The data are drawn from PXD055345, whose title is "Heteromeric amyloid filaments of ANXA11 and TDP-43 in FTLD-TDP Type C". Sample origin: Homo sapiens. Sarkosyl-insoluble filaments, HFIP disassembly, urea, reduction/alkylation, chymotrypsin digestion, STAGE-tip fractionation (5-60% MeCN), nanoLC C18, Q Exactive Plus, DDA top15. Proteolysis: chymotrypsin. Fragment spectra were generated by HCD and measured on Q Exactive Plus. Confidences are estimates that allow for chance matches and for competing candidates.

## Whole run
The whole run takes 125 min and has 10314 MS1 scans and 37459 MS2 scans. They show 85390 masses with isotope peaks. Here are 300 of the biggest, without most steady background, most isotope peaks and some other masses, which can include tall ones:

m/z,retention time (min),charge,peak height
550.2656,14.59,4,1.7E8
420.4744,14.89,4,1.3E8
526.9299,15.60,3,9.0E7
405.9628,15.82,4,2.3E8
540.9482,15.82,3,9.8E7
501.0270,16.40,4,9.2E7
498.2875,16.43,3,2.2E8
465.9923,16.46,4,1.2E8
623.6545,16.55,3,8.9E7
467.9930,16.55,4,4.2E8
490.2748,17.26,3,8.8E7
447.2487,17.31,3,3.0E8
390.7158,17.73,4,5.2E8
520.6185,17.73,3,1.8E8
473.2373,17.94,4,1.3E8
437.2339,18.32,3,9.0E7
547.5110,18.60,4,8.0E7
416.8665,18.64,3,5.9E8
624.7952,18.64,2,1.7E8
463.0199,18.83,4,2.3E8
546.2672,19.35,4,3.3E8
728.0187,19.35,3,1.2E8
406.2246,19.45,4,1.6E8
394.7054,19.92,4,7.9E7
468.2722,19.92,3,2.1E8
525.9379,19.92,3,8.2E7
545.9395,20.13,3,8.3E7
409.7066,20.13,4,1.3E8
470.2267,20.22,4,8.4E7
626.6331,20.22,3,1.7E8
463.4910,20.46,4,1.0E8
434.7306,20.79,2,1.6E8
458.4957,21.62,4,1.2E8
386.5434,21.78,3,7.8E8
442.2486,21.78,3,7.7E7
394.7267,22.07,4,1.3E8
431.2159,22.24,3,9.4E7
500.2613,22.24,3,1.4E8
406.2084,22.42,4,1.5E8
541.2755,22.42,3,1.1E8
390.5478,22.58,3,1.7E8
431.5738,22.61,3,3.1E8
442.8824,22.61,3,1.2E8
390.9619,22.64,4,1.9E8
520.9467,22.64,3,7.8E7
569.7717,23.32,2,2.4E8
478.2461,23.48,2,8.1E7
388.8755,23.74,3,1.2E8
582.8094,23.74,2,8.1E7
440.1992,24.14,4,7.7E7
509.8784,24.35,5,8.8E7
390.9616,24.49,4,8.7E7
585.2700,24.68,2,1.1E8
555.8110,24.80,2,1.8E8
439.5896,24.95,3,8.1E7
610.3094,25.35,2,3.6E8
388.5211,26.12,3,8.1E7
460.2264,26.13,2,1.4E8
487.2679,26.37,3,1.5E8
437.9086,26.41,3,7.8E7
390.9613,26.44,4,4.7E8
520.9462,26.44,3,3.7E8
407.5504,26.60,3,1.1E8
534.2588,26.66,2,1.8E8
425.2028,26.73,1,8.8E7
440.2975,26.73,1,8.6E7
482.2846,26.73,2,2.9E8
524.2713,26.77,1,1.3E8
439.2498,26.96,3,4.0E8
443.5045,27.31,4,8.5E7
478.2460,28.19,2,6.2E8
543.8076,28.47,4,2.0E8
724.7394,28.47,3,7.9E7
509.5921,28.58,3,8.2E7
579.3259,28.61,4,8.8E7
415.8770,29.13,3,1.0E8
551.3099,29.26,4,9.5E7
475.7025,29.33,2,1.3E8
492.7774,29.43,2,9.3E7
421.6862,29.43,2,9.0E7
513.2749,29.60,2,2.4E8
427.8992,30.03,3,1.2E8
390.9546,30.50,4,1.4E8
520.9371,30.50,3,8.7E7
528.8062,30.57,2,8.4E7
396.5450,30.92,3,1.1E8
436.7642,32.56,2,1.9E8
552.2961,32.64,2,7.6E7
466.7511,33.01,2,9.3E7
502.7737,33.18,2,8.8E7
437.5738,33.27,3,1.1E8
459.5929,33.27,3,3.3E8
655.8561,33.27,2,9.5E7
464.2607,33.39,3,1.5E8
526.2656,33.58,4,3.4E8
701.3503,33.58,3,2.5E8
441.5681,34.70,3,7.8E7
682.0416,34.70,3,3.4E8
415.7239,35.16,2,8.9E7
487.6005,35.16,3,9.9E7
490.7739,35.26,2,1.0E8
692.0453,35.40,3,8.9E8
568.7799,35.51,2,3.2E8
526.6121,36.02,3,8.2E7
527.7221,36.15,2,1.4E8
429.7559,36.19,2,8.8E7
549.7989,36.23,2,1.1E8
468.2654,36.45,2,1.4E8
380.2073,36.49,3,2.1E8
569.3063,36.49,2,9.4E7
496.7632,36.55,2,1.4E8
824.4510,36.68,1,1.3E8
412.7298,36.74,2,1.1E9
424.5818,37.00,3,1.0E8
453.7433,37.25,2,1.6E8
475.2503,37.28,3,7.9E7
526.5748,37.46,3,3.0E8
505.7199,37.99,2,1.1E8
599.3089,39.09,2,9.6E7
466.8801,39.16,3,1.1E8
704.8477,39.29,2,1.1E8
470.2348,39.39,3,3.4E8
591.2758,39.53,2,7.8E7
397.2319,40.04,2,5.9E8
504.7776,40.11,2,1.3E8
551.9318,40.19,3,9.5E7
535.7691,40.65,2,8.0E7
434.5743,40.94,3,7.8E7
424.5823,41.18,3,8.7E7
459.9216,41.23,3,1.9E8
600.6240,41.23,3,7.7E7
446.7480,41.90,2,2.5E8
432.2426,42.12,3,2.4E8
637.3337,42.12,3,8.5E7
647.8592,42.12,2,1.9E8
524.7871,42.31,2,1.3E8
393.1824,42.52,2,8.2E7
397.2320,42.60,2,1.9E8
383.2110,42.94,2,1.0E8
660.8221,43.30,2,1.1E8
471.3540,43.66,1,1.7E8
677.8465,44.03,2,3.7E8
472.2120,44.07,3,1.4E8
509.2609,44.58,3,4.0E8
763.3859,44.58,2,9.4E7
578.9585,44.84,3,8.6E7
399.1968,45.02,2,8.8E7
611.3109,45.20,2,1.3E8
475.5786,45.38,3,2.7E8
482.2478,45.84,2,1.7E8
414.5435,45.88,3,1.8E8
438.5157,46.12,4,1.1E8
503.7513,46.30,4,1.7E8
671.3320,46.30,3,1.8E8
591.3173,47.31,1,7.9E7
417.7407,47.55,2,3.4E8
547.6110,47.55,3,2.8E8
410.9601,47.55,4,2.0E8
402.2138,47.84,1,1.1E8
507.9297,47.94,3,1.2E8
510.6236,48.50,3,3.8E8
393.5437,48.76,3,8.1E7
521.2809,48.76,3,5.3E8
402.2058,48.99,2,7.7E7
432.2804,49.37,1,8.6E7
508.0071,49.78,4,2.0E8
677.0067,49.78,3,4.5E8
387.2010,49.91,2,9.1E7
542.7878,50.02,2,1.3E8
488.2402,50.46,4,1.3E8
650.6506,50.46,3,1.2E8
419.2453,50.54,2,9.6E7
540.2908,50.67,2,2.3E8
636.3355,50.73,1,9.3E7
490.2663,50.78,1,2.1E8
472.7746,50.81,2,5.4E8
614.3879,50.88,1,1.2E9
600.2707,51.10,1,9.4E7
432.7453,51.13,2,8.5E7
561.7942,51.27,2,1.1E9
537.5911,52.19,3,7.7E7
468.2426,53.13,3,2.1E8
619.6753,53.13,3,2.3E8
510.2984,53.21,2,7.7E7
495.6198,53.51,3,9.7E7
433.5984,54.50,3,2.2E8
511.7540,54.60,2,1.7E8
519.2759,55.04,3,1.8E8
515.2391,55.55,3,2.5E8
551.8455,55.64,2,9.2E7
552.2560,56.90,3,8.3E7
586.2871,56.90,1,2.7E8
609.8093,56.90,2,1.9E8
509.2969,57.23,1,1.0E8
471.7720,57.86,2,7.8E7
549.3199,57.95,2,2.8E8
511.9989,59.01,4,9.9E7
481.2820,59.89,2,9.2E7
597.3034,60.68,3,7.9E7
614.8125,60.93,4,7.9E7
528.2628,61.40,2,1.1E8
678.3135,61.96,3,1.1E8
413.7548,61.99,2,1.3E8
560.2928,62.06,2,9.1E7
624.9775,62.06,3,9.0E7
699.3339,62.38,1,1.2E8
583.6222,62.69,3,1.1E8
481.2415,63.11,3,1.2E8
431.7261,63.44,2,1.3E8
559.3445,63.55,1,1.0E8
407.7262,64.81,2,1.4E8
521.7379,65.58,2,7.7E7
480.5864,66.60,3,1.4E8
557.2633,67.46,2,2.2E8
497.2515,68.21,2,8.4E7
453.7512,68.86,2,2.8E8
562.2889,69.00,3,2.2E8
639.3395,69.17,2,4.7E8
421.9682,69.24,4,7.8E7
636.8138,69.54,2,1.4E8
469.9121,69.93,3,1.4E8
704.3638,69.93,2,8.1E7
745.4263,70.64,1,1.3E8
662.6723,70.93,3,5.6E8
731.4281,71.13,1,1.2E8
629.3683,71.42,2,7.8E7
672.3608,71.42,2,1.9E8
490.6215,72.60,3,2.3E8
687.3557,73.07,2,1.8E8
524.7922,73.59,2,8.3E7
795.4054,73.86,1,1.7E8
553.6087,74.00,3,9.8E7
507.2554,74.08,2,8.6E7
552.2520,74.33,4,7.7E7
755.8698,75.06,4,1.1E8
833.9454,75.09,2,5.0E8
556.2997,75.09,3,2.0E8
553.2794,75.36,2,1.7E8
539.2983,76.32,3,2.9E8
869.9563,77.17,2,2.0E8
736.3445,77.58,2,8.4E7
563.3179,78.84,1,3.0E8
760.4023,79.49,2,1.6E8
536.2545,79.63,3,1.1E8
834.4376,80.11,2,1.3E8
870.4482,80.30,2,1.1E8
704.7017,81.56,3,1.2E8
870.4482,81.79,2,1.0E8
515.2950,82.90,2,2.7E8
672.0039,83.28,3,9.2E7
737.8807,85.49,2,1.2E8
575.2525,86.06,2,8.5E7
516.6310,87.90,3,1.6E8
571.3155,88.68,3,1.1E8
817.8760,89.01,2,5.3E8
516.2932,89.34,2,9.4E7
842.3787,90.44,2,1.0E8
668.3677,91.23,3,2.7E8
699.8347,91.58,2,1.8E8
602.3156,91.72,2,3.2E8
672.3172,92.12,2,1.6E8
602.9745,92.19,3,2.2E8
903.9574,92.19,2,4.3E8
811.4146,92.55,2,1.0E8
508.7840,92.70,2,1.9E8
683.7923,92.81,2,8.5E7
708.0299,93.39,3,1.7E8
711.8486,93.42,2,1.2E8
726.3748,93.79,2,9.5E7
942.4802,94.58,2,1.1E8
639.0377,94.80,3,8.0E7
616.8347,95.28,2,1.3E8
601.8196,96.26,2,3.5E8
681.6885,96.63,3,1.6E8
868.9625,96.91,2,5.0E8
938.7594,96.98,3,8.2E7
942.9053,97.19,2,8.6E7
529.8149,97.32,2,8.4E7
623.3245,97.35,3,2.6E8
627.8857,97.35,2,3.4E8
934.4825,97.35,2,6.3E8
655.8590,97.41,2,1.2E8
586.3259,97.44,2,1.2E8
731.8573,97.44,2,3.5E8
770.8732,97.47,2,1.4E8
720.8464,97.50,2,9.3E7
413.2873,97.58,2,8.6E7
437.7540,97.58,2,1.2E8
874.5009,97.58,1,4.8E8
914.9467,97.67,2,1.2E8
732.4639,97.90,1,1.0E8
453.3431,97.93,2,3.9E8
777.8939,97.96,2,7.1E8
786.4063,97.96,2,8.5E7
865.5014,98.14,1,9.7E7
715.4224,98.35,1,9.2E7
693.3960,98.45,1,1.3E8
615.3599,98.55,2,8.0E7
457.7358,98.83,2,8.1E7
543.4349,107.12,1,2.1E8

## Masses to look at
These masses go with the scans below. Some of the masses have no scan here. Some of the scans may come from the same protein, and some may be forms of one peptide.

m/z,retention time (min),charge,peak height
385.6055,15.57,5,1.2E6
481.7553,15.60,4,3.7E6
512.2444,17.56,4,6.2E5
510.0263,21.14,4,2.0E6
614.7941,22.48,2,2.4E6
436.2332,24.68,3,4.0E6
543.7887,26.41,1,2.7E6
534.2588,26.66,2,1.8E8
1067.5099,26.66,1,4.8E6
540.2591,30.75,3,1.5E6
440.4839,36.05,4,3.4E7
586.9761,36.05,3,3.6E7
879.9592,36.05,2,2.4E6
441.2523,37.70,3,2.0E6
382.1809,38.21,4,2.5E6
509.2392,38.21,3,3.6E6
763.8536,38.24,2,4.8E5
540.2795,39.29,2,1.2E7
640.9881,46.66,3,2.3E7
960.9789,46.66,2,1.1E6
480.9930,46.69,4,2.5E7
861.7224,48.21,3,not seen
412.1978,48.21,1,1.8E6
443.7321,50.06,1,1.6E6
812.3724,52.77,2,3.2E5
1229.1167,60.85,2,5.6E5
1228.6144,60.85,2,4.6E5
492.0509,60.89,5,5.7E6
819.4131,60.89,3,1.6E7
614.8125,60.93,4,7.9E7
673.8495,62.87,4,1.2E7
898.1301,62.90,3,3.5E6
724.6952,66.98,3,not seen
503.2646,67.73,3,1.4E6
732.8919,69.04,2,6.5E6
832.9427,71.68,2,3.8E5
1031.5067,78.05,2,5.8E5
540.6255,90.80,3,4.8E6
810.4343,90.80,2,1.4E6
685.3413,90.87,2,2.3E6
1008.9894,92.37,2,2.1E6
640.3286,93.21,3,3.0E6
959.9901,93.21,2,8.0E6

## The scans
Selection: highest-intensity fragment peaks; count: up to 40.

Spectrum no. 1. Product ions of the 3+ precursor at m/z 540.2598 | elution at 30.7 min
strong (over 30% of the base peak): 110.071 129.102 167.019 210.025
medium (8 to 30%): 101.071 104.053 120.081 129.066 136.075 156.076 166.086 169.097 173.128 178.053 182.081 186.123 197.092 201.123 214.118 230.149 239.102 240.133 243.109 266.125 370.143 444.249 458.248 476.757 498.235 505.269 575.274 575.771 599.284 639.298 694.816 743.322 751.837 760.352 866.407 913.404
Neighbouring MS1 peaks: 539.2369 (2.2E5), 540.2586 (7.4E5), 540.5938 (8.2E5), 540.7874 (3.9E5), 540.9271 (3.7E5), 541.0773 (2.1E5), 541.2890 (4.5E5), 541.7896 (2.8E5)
Likeliest peptide: VNQGAHVDAQTKMGY (high, 99%)
Peak annotations:
110.07: immonium H
760.35: y_14++
214.12: b_2
101.07: immonium Q
694.82: y_13-NH3++
136.08: immonium Y
182.08: y_1
197.09: b_2-NH3
599.28: y_5
639.30: y_12++
230.15: internal-TK
575.77: y_10++ iso1
498.24: y_4
575.27: y_10++
370.14: y_3
129.07: internal-GA
239.10: y_2
913.40: y_8
751.84: y_14-NH3++
104.05: immonium M
186.12: a_2
266.13: internal-GAH
243.11: internal-NQ

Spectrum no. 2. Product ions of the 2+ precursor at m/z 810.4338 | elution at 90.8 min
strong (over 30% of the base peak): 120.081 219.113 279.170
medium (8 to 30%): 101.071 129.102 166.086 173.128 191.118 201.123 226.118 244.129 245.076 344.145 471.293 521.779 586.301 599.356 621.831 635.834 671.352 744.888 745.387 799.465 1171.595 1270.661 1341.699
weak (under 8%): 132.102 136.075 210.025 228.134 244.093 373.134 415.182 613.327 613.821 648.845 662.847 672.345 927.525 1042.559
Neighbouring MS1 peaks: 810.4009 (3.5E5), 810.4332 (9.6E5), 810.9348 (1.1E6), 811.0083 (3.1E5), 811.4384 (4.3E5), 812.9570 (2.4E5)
Likeliest peptide: DKKVQSLQDEVAFL (high, 99%)
Peak annotations:
120.08: immonium F
279.17: y_2
219.11: internal-AF
191.12: internal-AF-CO
1341.70: b_12
586.30: b_10++
671.35: b_12++
1270.66: b_11
635.83: b_11++
101.07: immonium Q
245.08: internal-DE
599.36: b_5
226.12: b_2-H2O
1171.60: b_10
173.13: internal-SL-CO
344.15: internal-DEV
471.29: b_4
745.39: b_13++ iso1
201.12: internal-SL
799.47: b_7
521.78: b_9++
744.89: b_13++
244.13: b_2
927.53: b_8
373.13: internal-QDE
415.18: internal-DEVA
662.85: b_12-NH3++
228.13: internal-VQ
132.10: y_1
244.09: internal-QD
1042.56: b_9

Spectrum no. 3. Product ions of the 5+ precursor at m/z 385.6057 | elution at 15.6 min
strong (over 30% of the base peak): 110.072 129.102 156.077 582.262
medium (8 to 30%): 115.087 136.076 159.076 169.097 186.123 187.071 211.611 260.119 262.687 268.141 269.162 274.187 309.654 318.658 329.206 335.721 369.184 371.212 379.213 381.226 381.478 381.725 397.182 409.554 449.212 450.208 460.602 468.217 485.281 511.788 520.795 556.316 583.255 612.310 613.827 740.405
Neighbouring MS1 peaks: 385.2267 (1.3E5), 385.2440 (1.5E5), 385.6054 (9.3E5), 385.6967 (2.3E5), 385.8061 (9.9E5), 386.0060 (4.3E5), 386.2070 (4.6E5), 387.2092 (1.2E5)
Likeliest peptide: QREANVDAATKKGNTALH (fairly high, 90%)
Peak annotations:
156.08: y_1
110.07: immonium H
582.26: b_5-NH3
520.80: y_10++
268.14: b_2-NH3
485.28: y_9++
556.32: y_11++
613.83: y_12++
397.18: b_3-NH3
409.55: y_12+++
740.41: y_7
468.22: b_4-NH3
371.21: y_11+++
269.16: y_2
159.08: internal-DA-CO
612.31: y_6
187.07: internal-DA
186.12: internal-KG
511.79: y_10-H2O++

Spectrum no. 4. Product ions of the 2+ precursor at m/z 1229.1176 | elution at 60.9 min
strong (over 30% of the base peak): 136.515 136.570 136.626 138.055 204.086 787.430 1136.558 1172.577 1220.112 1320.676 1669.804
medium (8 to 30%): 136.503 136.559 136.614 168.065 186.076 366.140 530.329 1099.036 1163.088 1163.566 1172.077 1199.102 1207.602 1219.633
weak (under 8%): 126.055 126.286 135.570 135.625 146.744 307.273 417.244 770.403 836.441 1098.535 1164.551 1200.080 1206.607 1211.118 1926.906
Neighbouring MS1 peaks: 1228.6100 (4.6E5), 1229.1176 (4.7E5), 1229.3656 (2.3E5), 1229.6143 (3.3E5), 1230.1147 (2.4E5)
Likeliest peptide: RQKQASHAQLGDAYDQEIREL with an M+1 precursor (fairly high, 90%)
Peak annotations:
1220.11: p-NH3++
787.43: y_6
1136.56: y_9
1320.68: b_12
1669.80: b_15
530.33: y_4
1926.91: b_17
770.40: y_6-NH3
836.44: b_7
417.24: y_3

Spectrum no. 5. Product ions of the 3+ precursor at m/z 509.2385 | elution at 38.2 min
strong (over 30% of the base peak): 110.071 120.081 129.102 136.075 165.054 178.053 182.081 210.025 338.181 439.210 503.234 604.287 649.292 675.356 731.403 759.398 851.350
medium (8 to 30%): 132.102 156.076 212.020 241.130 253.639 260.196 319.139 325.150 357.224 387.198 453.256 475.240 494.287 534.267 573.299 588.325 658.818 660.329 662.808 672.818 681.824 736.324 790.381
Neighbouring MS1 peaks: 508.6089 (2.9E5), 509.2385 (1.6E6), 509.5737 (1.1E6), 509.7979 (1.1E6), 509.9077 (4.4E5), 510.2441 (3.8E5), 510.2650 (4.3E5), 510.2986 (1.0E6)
Likeliest peptide: TREFDSDSLRHY (high, 99%)
Peak annotations:
136.08: immonium Y
110.07: immonium H
649.29: b_5
338.18: y_5++
604.29: b_10++
182.08: y_1
851.35: b_7
675.36: y_5
120.08: immonium F
439.21: y_7++
503.23: p-H2O+++
672.82: b_11++
475.24: y_3
588.33: y_4
790.38: y_6
534.27: b_4
319.14: y_2
387.20: b_3
736.32: b_6
241.13: b_2-NH3
357.22: internal-SLR
325.15: b_5++

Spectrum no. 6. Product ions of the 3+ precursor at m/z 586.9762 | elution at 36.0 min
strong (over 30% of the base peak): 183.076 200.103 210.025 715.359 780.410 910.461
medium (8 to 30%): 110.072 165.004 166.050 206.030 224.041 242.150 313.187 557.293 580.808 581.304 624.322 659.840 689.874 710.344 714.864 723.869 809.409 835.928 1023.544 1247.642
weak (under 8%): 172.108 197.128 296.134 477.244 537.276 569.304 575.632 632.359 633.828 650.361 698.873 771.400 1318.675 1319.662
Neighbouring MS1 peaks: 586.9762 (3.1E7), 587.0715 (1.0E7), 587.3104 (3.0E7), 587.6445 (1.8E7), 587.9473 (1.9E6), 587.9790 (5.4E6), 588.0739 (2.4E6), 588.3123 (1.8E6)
Likeliest peptide: AQIQASHITVERKDY (high, 99%)
Peak annotations:
200.10: b_2
780.41: y_13++
715.36: y_12-NH3++
183.08: b_2-NH3
910.46: y_7
723.87: y_12++
659.84: y_11++
714.86: y_12-H2O++
835.93: y_14-NH3++
1023.54: y_8
624.32: y_10++
581.30: y_4
580.81: y_9++
242.15: internal-QI
313.19: b_3
809.41: y_6
710.34: y_5
110.07: immonium H
1247.64: y_10
172.11: a_2
1318.68: y_11
296.13: internal-ASH
771.40: y_13-H2O++

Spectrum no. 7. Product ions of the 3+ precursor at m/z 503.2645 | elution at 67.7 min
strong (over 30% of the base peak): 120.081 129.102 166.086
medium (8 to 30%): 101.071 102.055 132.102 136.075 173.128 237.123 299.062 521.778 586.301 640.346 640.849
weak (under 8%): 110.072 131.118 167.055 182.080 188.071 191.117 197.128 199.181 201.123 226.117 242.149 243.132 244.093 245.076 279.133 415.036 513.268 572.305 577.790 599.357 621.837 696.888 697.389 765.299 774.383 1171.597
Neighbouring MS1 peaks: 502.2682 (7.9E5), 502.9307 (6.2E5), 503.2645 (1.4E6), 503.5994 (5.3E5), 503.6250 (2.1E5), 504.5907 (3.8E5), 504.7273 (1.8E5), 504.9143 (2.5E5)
Likeliest peptide: DKKVQSLQDEVAF with an M+1 precursor (fairly high, 90%)
Peak annotations:
166.09: y_1
120.08: immonium F
237.12: y_2
521.78: b_9++
586.30: b_10++
173.13: internal-SL-CO
101.07: immonium Q
102.06: immonium E
201.12: internal-SL
245.08: internal-DE
242.15: internal-LQ
244.09: internal-QD
226.12: b_2-H2O
599.36: b_5
1171.60: b_10
577.79: b_10-NH3++
513.27: b_9-NH3++

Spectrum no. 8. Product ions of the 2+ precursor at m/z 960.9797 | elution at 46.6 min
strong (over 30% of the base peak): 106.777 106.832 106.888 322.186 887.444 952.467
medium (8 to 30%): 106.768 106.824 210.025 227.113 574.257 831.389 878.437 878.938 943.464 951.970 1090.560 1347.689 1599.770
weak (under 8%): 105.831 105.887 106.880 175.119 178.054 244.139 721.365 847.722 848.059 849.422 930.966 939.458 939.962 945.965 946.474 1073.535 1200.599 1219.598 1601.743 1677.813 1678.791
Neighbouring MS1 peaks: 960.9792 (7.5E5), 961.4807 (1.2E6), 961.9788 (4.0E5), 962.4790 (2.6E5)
Likeliest peptide: SRSNEKEQLQGLNDRF (high, 99%)
Peak annotations:
952.47: p-NH3++
322.19: y_2
1599.77: b_14
878.94: b_15++ iso1
951.97: p-H2O++
878.44: b_15++
574.26: b_5
831.39: b_7
1090.56: y_9
1347.69: y_11
227.11: b_2-NH3
244.14: b_2
721.37: y_6
1677.81: y_14
1073.54: y_9-NH3
849.42: y_7
1200.60: b_10
1219.60: y_10

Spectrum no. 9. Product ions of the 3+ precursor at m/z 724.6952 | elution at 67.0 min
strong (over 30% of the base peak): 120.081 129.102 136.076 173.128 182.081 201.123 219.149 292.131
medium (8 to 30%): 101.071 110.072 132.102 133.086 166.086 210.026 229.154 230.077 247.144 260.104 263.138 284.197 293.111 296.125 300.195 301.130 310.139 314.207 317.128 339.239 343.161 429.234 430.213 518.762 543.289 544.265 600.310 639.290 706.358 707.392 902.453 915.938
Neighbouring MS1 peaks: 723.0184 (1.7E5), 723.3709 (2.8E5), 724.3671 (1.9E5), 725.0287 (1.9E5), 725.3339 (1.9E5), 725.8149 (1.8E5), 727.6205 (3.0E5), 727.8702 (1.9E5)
Likeliest peptide: KQASHAQLGDAYDQEIREL (low, 60%)
Peak annotations:
120.08: b_2-H2O++
136.08: immonium Y
101.07: immonium Q
902.45: y_7
518.76: b_10++
132.10: y_1
110.07: immonium H

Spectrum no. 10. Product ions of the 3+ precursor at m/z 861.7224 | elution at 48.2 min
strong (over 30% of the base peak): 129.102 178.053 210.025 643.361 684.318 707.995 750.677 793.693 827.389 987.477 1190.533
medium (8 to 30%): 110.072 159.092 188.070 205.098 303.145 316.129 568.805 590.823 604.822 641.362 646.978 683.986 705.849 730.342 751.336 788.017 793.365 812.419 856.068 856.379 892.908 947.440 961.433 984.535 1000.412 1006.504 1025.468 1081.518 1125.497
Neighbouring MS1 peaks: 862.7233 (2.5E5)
Likeliest peptide: KEIRSQLESHSDQN(deam)MHQAEEW (medium, 75%); else KEIRSQLESHSDQ(deam)NMHQAEEW (very low, 15%)
Positional isomers that this scan does not fully resolve.
Peak annotations (top candidate):
827.39: b_14++
110.07: immonium H
961.43: b_16++
1125.50: b_19++
316.13: y_2-H2O
984.54: b_8
205.10: y_1
892.91: b_15++
604.82: b_10++
1025.47: b_17++
159.09: immonium W
705.85: b_12++

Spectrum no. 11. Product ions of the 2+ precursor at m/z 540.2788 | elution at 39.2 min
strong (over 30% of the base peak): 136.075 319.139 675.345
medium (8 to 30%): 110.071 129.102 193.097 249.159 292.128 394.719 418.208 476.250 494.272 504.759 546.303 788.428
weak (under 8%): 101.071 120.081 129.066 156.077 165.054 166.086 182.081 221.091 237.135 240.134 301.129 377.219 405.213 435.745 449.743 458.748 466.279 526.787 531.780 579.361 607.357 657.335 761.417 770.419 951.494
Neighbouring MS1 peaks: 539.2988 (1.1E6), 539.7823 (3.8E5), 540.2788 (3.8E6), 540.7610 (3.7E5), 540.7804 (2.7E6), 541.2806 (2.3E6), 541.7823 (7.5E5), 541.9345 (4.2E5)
Likeliest peptide: AGYIEKVHY (high, 99%)
Peak annotations:
136.08: immonium Y
319.14: y_2
675.35: y_5
292.13: b_3
788.43: y_6
110.07: immonium H
504.76: y_8++
476.25: y_7++
546.30: y_4
494.27: internal-EKVH
418.21: y_3
394.72: y_6++
193.10: internal-GY-CO
657.34: y_5-H2O
182.08: y_1
761.42: b_7
129.07: b_2
237.14: internal-VH
377.22: a_4
221.09: internal-GY
101.07: a_2
301.13: y_2-H2O
951.49: y_7
770.42: y_6-H2O
449.74: b_8++
405.21: b_4

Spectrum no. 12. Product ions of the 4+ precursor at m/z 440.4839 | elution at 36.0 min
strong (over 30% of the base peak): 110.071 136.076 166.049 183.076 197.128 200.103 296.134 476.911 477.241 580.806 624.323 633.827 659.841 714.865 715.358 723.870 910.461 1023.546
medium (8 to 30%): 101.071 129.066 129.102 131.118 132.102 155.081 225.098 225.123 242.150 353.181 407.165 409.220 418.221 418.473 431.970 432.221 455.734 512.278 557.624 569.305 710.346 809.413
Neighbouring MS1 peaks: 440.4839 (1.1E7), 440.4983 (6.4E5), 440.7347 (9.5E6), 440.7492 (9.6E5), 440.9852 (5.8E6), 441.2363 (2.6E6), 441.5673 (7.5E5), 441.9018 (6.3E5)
Same neutral mass as scan 6, in a different charge state and at about the same time. Shared peaks include scan 6's y_5, y_6, y_7, y_8, y_9++, y_10++, y_11++ and y_12++.
Likeliest peptide: AQIQASHITVERKDY (high, 99%)
Peak annotations:
715.36: y_12-NH3++
200.10: b_2
910.46: y_7
659.84: y_11++
136.08: immonium Y
183.08: b_2-NH3
580.81: y_9++
723.87: y_12++
624.32: y_10++
1023.55: y_8
714.87: y_12-H2O++
110.07: immonium H
296.13: internal-ASH
242.15: internal-QI
101.07: immonium Q
809.41: y_6
710.35: y_5
512.28: b_5
225.10: internal-SH
409.22: internal-ASHI
455.73: y_7++

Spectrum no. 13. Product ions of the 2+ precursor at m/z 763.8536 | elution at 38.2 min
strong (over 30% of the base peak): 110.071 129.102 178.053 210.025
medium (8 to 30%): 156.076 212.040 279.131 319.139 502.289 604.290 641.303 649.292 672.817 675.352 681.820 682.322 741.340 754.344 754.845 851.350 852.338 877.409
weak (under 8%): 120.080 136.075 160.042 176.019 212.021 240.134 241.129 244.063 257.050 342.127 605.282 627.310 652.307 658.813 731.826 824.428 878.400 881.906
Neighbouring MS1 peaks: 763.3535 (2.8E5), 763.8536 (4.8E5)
Likeliest peptide: TREFDSDSLRHY with an M+1 precursor (fairly high, 85%)
Peak annotations:
110.07: immonium H
649.29: b_5
754.85: p-NH3++
877.41: y_7
675.35: y_5
851.35: b_7
604.29: b_10++
319.14: y_2
672.82: b_11++
754.34: p-H2O++
241.13: b_2-NH3
136.08: immonium Y
120.08: immonium F

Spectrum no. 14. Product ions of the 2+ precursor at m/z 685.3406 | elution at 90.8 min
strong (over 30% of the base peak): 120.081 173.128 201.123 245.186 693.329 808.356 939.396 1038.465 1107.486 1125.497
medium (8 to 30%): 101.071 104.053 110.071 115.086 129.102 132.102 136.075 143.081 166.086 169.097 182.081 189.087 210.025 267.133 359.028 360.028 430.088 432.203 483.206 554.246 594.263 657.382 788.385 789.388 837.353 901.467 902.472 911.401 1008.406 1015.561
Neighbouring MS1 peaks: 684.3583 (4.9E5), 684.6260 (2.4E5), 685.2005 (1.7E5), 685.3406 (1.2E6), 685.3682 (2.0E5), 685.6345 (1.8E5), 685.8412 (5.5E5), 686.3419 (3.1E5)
Likeliest peptide: AAQEGHVDMVSLL (high, 99%)
Peak annotations:
1107.49: b_11-H2O
939.40: b_9
173.13: internal-SL-CO
201.12: internal-SL
245.19: y_2
808.36: b_8
1125.50: b_11
1038.47: b_10
693.33: b_7
132.10: y_1
594.26: b_6
104.05: immonium M
101.07: immonium Q
143.08: b_2
110.07: immonium H
554.25: b_11-H2O++
115.09: a_2
911.40: a_9

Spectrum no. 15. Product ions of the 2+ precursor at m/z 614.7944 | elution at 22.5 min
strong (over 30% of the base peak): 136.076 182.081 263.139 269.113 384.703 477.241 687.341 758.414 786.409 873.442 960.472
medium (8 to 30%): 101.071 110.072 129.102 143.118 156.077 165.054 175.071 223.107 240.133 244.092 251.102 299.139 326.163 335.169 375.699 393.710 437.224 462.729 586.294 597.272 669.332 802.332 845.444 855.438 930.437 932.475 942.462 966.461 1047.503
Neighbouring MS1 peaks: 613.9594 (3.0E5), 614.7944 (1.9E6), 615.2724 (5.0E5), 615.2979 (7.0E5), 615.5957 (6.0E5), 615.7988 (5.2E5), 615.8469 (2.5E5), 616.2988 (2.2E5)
Likeliest peptide: SR(me)GSPSTVSSSY (medium, 80%)
Peak annotations:
269.11: y_2
786.41: b_8
687.34: b_7
136.08: immonium Y
182.08: y_1
873.44: b_9
384.70: b_8-H2O++
758.41: a_8
960.47: b_10
669.33: b_7-H2O
251.10: y_2-H2O
335.17: b_7-H2O++
393.71: b_8++
942.46: b_10-H2O
175.07: internal-SS
437.22: b_9++
932.48: a_10
1047.50: b_11
586.29: b_6
855.44: b_9-H2O
845.44: a_9

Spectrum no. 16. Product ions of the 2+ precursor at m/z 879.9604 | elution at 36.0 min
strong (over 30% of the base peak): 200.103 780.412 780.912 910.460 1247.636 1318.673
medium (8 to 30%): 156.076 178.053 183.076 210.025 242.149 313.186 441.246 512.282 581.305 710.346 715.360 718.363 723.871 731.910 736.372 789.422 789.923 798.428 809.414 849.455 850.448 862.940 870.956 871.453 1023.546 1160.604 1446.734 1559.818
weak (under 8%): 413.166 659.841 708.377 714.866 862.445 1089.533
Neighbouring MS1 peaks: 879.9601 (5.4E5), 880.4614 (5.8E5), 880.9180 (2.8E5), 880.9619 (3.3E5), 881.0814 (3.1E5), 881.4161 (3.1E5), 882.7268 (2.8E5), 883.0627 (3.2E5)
The same neutral mass as scan 12, at another charge and at about the same time. Recurring here: that scan's b_2, b_5, y_5, y_6, y_7, y_8, y_11++ and y_12++.
Likeliest peptide: AQIQASHITVERKDY (high, 99%)
Peak annotations:
200.10: b_2
910.46: y_7
780.91: b_14-NH3++
1247.64: y_10
780.41: y_13++
1318.67: y_11
313.19: b_3
789.92: b_14++ iso1
1023.55: y_8
1160.60: y_9
789.42: b_14++
871.45: p-NH3++
581.31: y_4
183.08: b_2-NH3
1446.73: y_12
849.46: b_8
736.37: b_7
715.36: y_12-NH3++
870.96: p-H2O++
710.35: y_5
723.87: y_12++
1559.82: y_13
731.91: b_13++
242.15: internal-QI
809.41: y_6
718.36: b_7-H2O
512.28: b_5
441.25: b_4
708.38: a_7
659.84: y_11++
714.87: y_12-H2O++

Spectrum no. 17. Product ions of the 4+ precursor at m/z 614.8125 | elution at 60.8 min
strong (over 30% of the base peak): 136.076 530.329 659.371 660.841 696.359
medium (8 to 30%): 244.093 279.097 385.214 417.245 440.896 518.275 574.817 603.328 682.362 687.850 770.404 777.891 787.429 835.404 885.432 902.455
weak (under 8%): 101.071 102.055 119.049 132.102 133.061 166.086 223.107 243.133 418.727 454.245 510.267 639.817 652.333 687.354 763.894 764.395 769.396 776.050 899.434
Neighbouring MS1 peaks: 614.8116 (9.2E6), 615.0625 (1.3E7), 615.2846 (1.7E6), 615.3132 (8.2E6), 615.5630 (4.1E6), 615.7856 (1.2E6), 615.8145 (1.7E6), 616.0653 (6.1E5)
Likeliest peptide: RQKQASHAQLGDAYDQEIREL (high, 99%)
Peak annotations:
696.36: b_13++
136.08: immonium Y
660.84: b_12++
530.33: y_4
659.37: y_5
417.25: y_3
902.46: y_7
787.43: y_6
518.28: b_9++
777.89: b_14++
770.40: y_6-NH3
574.82: b_10++
835.40: b_15++
440.90: b_12+++
682.36: b_6-NH3
687.85: b_13-NH3++
279.10: internal-YD
244.09: internal-DQ
385.21: y_6-H2O++
885.43: y_7-NH3
603.33: b_11++
454.25: b_8++
687.35: b_13-H2O++
652.33: b_12-NH3++
132.10: y_1
101.07: immonium Q
243.13: y_2-H2O
899.43: b_16++
418.73: b_7++
102.06: immonium E

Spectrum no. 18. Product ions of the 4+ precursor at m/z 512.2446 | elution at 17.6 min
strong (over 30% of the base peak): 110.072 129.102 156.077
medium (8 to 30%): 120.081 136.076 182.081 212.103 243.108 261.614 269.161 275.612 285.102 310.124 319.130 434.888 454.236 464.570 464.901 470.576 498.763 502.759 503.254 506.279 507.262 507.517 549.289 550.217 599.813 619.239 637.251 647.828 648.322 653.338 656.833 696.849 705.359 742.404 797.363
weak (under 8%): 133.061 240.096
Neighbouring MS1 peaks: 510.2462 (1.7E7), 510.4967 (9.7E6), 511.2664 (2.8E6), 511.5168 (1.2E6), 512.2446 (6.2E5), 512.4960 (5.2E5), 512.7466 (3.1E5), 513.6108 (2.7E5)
Likeliest peptide: M(ox)HHGASPNTTNVRGETALH (fairly high, 95%)
Peak annotations:
156.08: y_1
110.07: immonium H
619.24: b_6-H2O
599.81: y_11++
470.58: y_13+++
656.83: y_12++
310.12: b_6-H2O++
648.32: y_12-NH3++
549.29: y_10++
705.36: y_13++
637.25: b_6
319.13: b_6++
647.83: y_12-H2O++
696.85: y_13-NH3++
275.61: b_5++
212.10: internal-PN
498.76: y_9++
269.16: y_2
285.10: b_2
550.22: b_5
240.10: b_4++

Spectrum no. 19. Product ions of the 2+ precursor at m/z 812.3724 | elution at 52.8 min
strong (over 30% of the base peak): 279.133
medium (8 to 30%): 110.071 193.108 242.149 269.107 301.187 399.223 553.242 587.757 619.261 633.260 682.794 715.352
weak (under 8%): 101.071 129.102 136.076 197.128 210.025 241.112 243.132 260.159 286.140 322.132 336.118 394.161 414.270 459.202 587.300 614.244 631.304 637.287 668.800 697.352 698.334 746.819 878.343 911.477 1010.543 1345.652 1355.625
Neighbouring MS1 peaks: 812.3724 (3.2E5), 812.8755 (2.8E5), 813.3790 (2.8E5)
Likeliest peptide: HMATQGDHLNC(cam)VQL (fairly high, 90%)
Peak annotations:
269.11: b_2
110.07: immonium H
633.26: b_11++
682.79: b_12++
553.24: b_10++
242.15: y_2-H2O
746.82: b_13++
243.13: y_2-NH3
101.07: immonium Q
1355.63: y_12
322.13: b_3-H2O
241.11: a_2
260.16: y_2
878.34: b_8
Probable second peptide in the scan: MAQQKQPVVYGDPY/2 at m/z 812.39, with y_2 279.13, y_3 394.16, b_4 459.20, y_5 614.24, b_6 715.35, b_8 911.48, b_9 1010.54, b_12 1345.65

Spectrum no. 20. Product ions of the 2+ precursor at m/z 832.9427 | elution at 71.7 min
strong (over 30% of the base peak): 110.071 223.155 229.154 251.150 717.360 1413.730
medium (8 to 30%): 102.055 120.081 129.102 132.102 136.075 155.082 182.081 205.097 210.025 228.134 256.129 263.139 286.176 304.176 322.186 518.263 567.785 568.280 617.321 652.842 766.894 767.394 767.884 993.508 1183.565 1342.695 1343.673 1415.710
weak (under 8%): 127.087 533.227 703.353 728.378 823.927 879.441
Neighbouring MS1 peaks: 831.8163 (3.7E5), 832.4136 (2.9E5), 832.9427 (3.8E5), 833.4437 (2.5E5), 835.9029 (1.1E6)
Likeliest peptide: HLAAQEDRVNVAEVL with an M+1 precursor (high, 99%)
Peak annotations:
251.15: b_2
717.36: b_13++
223.16: a_2
110.07: immonium H
1413.73: y_13
767.39: b_14++ iso1
766.89: b_14++
652.84: b_12++
304.18: b_3-H2O
567.79: b_10++
617.32: b_11++
1342.70: y_12
1415.71: b_13-H2O
322.19: b_3
132.10: y_1
102.06: immonium E
823.93: p-NH3++

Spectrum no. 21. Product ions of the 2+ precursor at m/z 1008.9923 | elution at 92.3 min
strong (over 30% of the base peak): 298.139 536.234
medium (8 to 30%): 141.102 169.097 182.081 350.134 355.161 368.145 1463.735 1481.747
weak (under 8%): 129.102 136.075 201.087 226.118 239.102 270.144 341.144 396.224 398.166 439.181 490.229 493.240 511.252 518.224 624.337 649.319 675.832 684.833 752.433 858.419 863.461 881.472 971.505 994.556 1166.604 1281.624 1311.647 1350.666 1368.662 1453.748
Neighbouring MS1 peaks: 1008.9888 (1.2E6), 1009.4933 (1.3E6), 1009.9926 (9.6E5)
Likeliest peptide: LGPQDLKELGDDSLPAEGY (high, 99%)
Peak annotations:
536.23: y_5
298.14: internal-PAE
169.10: internal-PA
1481.75: b_14
355.16: internal-PAEG
182.08: y_1
350.13: y_3-H2O
141.10: internal-PA-CO
368.15: y_3
1463.74: b_14-H2O
994.56: b_9
518.22: y_5-H2O
881.47: b_8
1368.66: b_13
511.25: b_5
675.83: b_13-H2O++
136.08: immonium Y
239.10: y_2
649.32: y_6
341.14: internal-PQD
624.34: b_6
226.12: internal-PQ
1453.75: a_14
493.24: b_5-H2O
439.18: y_4
752.43: b_7
1166.60: b_11
398.17: internal-GPQD
684.83: b_13++
1281.62: b_12
396.22: b_4
863.46: b_8-H2O
201.09: internal-AE

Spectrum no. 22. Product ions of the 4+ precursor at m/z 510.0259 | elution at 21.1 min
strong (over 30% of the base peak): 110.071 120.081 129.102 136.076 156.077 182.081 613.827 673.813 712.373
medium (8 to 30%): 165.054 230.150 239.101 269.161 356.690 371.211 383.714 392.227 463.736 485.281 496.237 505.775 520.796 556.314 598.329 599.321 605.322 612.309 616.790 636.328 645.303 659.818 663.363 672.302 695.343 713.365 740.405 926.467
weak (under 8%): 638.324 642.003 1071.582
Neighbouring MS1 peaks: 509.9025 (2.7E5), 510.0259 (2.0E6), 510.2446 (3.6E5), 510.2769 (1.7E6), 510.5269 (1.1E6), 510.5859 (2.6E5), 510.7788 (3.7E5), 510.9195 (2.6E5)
Against scan 3, the neutral mass is about 113.08 Da heavier. Shared peaks include that scan's y_2, y_6, y_7, y_9++, y_10++, y_11++, y_11+++ and y_12++.
Likeliest peptide: LQREANVDAATKKGNTALH (high, 99%)
Peak annotations:
156.08: y_1
712.37: b_6
110.07: immonium H
613.83: y_12++
556.31: y_11++
520.80: y_10++
612.31: y_6
485.28: y_9++
598.33: b_5
740.41: y_7
356.69: b_6++
269.16: y_2
230.15: internal-TK
505.78: p-NH3++++
371.21: y_11+++
463.74: b_8++
599.32: y_17+++
663.36: y_13++
926.47: b_8
695.34: b_6-NH3
642.00: y_18+++

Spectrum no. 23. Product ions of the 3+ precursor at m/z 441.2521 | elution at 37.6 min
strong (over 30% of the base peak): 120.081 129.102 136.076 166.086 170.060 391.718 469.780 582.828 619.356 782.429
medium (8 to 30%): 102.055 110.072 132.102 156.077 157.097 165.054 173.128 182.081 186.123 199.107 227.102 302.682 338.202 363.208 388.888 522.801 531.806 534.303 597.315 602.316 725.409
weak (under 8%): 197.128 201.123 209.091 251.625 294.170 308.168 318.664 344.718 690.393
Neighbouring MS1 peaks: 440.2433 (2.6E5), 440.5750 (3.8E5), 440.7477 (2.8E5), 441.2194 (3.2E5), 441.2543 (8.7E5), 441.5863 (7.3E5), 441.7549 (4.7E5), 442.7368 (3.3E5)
Likeliest peptide: KRSM(ox)LAPRLAY (fairly high, 90%)
Peak annotations:
619.36: y_5
469.78: b_8-H2O++
391.72: b_7-H2O++
782.43: b_7-H2O
136.08: immonium Y
597.32: y_10++
182.08: y_1
690.39: y_6
308.17: b_5-NH3++
251.63: b_4-NH3++

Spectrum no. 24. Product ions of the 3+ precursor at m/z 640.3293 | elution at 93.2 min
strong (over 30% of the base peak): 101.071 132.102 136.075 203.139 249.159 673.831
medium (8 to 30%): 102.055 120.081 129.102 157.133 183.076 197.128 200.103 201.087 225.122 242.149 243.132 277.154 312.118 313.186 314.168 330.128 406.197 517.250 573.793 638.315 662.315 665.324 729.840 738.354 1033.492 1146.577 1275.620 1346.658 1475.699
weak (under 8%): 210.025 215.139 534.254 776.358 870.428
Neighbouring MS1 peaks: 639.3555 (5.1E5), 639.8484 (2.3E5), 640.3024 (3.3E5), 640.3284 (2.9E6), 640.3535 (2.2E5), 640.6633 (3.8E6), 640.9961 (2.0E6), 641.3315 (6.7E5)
Likeliest peptide: YLEQQNKEIEAEIQAL (high, 99%)
Peak annotations:
132.10: y_1
203.14: y_2
136.08: immonium Y
249.16: a_2
101.07: immonium Q
673.83: b_11++
201.09: internal-EA
277.15: b_2
638.32: b_10++
738.35: b_12++
242.15: internal-IQ
1033.49: b_8
102.06: immonium E
1146.58: b_9
1475.70: b_12
313.19: y_3-H2O
517.25: b_8++
406.20: b_3
243.13: internal-LE
1275.62: b_10
330.13: internal-EAE
314.17: y_3-NH3
183.08: internal-EA-H2O
312.12: internal-EAE-H2O
665.32: b_11-NH3++
225.12: internal-LE-H2O
1346.66: b_11
573.79: b_9++
200.10: internal-QA
662.32: b_5
729.84: b_12-NH3++
534.25: b_4
776.36: b_6
215.14: internal-LE-CO

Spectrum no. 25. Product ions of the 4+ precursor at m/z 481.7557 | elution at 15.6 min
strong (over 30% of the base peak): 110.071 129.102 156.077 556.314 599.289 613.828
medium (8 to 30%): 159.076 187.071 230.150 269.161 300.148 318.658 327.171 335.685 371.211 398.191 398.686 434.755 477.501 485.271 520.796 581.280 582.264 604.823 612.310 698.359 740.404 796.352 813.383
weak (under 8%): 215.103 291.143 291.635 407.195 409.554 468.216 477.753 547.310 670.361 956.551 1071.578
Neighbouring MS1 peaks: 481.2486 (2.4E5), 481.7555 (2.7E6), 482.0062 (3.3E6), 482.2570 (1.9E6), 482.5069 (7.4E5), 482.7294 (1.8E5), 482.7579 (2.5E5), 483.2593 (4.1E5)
The same neutral mass as scan 3, in a different charge state and at about the same time. Shared peaks include that scan's y_2, y_6, y_7, y_10++, y_11++, y_11+++, y_12++ and y_12+++.
Likeliest peptide: QREANVDAATKKGNTALH (high, 99%)
Peak annotations:
156.08: y_1
599.29: b_5
613.83: y_12++
110.07: immonium H
556.31: y_11++
582.26: b_5-NH3
520.80: y_10++
740.40: y_7
612.31: y_6
371.21: y_11+++
300.15: b_5++
813.38: b_7
269.16: y_2
398.69: b_7-NH3++
230.15: internal-TK
187.07: internal-DA
398.19: b_7-H2O++
796.35: b_7-NH3
604.82: y_12-H2O++
477.50: p-NH3++++
434.76: y_8++
581.28: b_5-H2O
698.36: b_6
159.08: internal-DA-CO
407.20: b_7++
291.14: b_5-H2O++
409.55: y_12+++
291.64: b_5-NH3++
215.10: internal-VD
670.36: a_6
468.22: b_4-NH3
547.31: y_11-H2O++
477.75: p-NH3++++ iso1

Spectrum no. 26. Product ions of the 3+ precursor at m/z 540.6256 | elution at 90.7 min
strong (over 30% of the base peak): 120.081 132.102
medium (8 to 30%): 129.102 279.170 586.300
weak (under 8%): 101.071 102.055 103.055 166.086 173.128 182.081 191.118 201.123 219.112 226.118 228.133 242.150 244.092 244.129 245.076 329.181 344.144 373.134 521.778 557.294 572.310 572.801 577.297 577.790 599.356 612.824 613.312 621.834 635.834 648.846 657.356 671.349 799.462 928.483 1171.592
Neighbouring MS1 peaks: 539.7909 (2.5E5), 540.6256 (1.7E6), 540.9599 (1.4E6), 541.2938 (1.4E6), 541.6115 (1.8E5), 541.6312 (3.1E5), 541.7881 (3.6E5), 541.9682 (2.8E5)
Same neutral mass as scan 2, at another charge and at about the same time. Recurring here: that scan's b_7, b_9++, b_10, b_10++, b_11++, b_12++, y_1 and y_2.
Likeliest peptide: DKKVQSLQDEVAFL (high, 99%)
Peak annotations:
120.08: immonium F
132.10: y_1
279.17: y_2
586.30: b_10++
635.83: b_11++
521.78: b_9++
191.12: internal-AF-CO
245.08: internal-DE
101.07: immonium Q
671.35: b_12++
219.11: internal-AF
173.13: internal-SL-CO
1171.59: b_10
201.12: internal-SL
344.14: internal-DEV
577.79: b_10-NH3++
373.13: internal-QDE
226.12: b_2-H2O
599.36: b_5
244.09: internal-QD
242.15: internal-LQ
228.13: internal-VQ
329.18: internal-QSL
799.46: b_7
244.13: b_2
102.06: immonium E
577.30: b_10-H2O++

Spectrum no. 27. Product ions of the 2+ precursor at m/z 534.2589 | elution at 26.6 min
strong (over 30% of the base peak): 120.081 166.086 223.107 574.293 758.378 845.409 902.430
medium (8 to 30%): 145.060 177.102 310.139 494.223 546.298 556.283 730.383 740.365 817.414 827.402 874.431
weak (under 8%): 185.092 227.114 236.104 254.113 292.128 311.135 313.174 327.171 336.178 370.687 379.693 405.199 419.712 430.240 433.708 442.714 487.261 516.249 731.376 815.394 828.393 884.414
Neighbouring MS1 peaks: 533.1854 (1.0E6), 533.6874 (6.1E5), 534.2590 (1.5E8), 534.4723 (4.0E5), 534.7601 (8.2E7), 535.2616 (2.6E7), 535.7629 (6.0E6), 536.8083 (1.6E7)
Likeliest peptide: SRVSGSPSSGF (high, 99%)
Peak annotations:
166.09: y_1
574.29: b_6
120.08: immonium F
223.11: y_2
902.43: b_10
845.41: b_9
758.38: b_8
817.41: a_9
556.28: b_6-H2O
494.22: y_5
740.37: b_8-H2O
546.30: a_6
730.38: a_8
874.43: a_10
827.40: b_9-H2O
310.14: y_3
145.06: internal-SG
185.09: internal-SP
336.18: b_7++
487.26: b_5
442.71: b_10-H2O++
884.41: b_10-H2O
327.17: b_7-H2O++
292.13: y_3-H2O
227.11: b_2-NH3
430.24: b_4
370.69: b_8-H2O++
379.69: b_8++

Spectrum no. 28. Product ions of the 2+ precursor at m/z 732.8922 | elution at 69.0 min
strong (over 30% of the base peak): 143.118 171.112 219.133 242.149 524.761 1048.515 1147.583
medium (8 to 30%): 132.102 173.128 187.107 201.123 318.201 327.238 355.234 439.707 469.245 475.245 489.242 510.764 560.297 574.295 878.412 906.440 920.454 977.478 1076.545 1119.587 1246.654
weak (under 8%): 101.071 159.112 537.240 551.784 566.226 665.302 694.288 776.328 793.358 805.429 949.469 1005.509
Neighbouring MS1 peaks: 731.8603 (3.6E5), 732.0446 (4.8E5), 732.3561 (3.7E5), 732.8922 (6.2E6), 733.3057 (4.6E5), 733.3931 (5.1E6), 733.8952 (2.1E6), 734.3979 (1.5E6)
Likeliest peptide: AVALQQGHDQVVSL (high, 99%)
Peak annotations:
219.13: y_2
1147.58: b_11
1048.52: b_10
242.15: b_3
171.11: b_2
143.12: a_2
524.76: b_10++
132.10: y_1
187.11: internal-VS
1246.65: b_12
574.30: b_11++
920.45: b_9
355.23: b_4
1119.59: a_11
327.24: a_4
318.20: y_3
201.12: y_2-H2O
101.07: immonium Q
159.11: internal-VS-CO
805.43: b_8

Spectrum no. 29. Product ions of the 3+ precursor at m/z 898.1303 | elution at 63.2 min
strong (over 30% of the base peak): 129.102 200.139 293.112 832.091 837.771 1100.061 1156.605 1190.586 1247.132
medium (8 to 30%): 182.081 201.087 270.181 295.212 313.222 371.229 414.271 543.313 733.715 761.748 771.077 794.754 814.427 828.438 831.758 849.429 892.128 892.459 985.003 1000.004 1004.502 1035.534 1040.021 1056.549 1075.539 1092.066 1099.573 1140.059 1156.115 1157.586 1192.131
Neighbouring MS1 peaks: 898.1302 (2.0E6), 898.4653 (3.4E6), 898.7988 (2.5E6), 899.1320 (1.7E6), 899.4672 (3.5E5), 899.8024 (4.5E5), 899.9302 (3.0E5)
Likeliest peptide: AKLTEAAEQNKEAIRSAKEEIAEY (fairly high, 90%)
Peak annotations:
200.14: b_2
1190.59: y_21++
832.09: y_22+++ iso1
1247.13: y_22++
293.11: y_2-H2O
892.46: p-NH3+++
313.22: b_3
1075.54: y_19++
201.09: internal-EA
831.76: y_22+++
1140.06: y_20++
1040.02: y_18++
295.21: b_3-H2O
1156.12: b_21++
1099.57: b_20++
182.08: y_1
814.43: b_8
892.13: p-H2O+++
414.27: b_4
543.31: b_5
1004.50: y_17++

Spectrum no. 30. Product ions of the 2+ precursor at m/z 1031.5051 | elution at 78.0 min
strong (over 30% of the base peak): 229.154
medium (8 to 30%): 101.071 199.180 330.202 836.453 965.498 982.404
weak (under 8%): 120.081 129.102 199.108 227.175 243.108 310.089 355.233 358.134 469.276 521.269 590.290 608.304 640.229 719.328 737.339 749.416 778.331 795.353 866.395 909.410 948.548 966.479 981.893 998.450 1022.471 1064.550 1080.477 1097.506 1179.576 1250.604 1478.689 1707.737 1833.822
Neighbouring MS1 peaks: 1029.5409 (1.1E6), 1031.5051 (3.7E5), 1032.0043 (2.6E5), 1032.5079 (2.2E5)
Likeliest peptide: LLQNDNNADVESKSGFTPL (high, 99%)
Peak annotations:
229.15: y_2
330.20: y_3
101.07: immonium Q
199.18: a_2
836.45: y_8
965.50: y_9
227.18: b_2
355.23: b_3
1250.60: y_12
1179.58: y_11
590.29: y_11++
909.41: y_17-H2O++
243.11: internal-QN
120.08: immonium F
795.35: b_7-NH3
1478.69: y_14
358.13: internal-QND
469.28: b_4
199.11: internal-TP
1097.51: b_10
1064.55: y_10
998.45: b_9
749.42: y_7
866.40: b_8-NH3
1080.48: b_10-NH3

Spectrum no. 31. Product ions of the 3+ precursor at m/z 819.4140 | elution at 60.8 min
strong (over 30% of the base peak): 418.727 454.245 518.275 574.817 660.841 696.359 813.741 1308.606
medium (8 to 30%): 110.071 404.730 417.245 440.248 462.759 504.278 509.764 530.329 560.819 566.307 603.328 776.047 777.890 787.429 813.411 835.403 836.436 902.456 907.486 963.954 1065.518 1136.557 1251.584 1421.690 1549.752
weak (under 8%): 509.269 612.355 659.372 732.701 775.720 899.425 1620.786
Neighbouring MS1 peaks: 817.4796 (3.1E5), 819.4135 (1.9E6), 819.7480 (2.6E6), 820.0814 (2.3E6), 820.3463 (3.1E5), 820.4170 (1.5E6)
The same neutral mass as scan 17, at another charge and at about the same time. Shared peaks include that scan's b_14++, b_15++, b_16++, y_3, y_4, y_5, y_6 and y_7.
Likeliest peptide: RQKQASHAQLGDAYDQEIREL (high, 99%)
Peak annotations:
518.28: b_9++
574.82: b_10++
1308.61: y_11
454.25: b_8++
813.74: p-NH3+++
660.84: b_12++
418.73: b_7++
696.36: b_13++
787.43: y_6
1136.56: y_9
1421.69: y_12
1065.52: y_8
603.33: b_11++
902.46: y_7
530.33: y_4
835.40: b_15++
509.76: b_9-NH3++
813.41: p-H2O+++
1251.58: y_10
777.89: b_14++
417.25: y_3
963.95: b_17++
1549.75: y_13
566.31: b_10-NH3++
907.49: b_8
110.07: immonium H
612.36: b_5
1620.79: y_14
899.43: b_16++
509.27: b_9-H2O++
659.37: y_5

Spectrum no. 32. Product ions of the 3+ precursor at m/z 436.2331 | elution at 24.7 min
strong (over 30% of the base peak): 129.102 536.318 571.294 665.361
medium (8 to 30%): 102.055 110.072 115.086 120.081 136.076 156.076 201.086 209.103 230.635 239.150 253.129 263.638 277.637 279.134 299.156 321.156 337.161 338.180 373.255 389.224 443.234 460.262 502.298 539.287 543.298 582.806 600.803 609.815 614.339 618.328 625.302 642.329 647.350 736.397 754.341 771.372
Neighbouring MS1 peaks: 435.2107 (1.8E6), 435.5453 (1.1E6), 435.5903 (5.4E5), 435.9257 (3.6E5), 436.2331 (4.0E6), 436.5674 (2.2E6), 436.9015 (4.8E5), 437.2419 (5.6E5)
Likeliest peptide: AARSGQAEVVRY (high, 99%)
Peak annotations:
536.32: y_4
571.29: b_6
665.36: y_5
642.33: b_7
736.40: y_6
136.08: immonium Y
102.06: immonium E
771.37: b_8
338.18: y_2
614.34: a_7
277.64: b_6-NH3++
647.35: y_5-H2O
443.23: b_5
115.09: a_2
201.09: internal-AE
543.30: a_6
321.16: y_2-NH3
625.30: b_7-NH3
609.82: y_11-NH3++
754.34: b_8-NH3
618.33: y_11++
582.81: y_10++

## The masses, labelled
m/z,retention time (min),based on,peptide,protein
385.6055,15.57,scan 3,QREANVDAATKKGNTALH,ANK3
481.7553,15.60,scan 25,QREANVDAATKKGNTALH,ANK3
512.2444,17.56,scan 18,M(ox)HHGASPNTTNVRGETALH,ANK3
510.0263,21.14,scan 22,LQREANVDAATKKGNTALH,ANK3
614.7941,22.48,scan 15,SR(me)GSPSTVSSSY (uncertain),"NEFM, if the peptide is right"
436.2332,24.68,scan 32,AARSGQAEVVRY,ANK3
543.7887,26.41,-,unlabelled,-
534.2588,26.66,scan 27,SRVSGSPSSGF,NEFM
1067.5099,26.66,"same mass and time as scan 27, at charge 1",SRVSGSPSSGF,NEFM
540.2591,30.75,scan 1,VNQGAHVDAQTKMGY,ANK3
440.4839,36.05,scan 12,AQIQASHITVERKDY,NEFM
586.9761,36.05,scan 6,AQIQASHITVERKDY,NEFM
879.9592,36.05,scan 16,AQIQASHITVERKDY,NEFM
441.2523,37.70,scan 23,KRSM(ox)LAPRLAY,NEFM
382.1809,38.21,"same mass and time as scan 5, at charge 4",TREFDSDSLRHY,ANK3
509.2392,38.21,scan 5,TREFDSDSLRHY,ANK3
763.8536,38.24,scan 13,TREFDSDSLRHY with an M+1 precursor,ANK3
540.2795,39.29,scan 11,AGYIEKVHY,NEFM
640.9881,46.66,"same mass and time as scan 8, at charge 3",SRSNEKEQLQGLNDRF,NEFM
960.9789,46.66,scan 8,SRSNEKEQLQGLNDRF,NEFM
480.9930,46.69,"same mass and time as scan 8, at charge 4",SRSNEKEQLQGLNDRF,NEFM
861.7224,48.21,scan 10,KEIRSQLESHSDQN(deam)MHQAEEW (site uncertain),NEFM
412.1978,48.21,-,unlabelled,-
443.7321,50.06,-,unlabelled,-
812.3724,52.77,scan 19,HMATQGDHLNC(cam)VQL,ANK3
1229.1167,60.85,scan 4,RQKQASHAQLGDAYDQEIREL with an M+1 precursor,NEFM
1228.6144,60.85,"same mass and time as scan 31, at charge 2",RQKQASHAQLGDAYDQEIREL,NEFM
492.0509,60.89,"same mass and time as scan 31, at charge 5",RQKQASHAQLGDAYDQEIREL,NEFM
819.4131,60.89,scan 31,RQKQASHAQLGDAYDQEIREL,NEFM
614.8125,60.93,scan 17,RQKQASHAQLGDAYDQEIREL,NEFM
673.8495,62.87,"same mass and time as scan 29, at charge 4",AKLTEAAEQNKEAIRSAKEEIAEY,NEFM
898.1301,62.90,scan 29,AKLTEAAEQNKEAIRSAKEEIAEY,NEFM
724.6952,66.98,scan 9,KQASHAQLGDAYDQEIREL (uncertain),"NEFM, if the peptide is right"
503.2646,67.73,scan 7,DKKVQSLQDEVAF with an M+1 precursor,NEFM
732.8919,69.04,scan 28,AVALQQGHDQVVSL,ANK3
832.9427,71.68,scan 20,HLAAQEDRVNVAEVL with an M+1 precursor,ANK3
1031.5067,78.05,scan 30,LLQNDNNADVESKSGFTPL,ANK3
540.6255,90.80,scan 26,DKKVQSLQDEVAFL,NEFM
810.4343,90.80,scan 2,DKKVQSLQDEVAFL,NEFM
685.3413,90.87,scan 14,AAQEGHVDMVSLL,ANK3
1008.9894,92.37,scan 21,LGPQDLKELGDDSLPAEGY,ANK3
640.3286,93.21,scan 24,YLEQQNKEIEAEIQAL,NEFM
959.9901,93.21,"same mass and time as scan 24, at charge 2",YLEQQNKEIEAEIQAL,NEFM

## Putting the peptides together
- Scans 1, 3, 5, 13, 14, 18, 19, 20, 21, 22, 25, 28, 30 and 32: 12 peptides of Ankyrin-3 (ANK3, Q12955). These scans cover residues 94-112, 178-191, 221-239, 339-352, 453-471, 473-484, 671-683, 702-731, 884-902 and 952-963 of its 4377 residues.
- Scans 2, 4, 6, 7, 8, 10, 11, 12, 16, 17, 23, 24, 26, 27, 29 and 31: 11 peptides of Neurofilament medium polypeptide (NEFM, P07197). These scans cover residues 25-35, 53-63, 97-157, 221-234, 247-261, 271-291 and 297-320 of its 916 residues. Scans 9 and 15 may belong here too.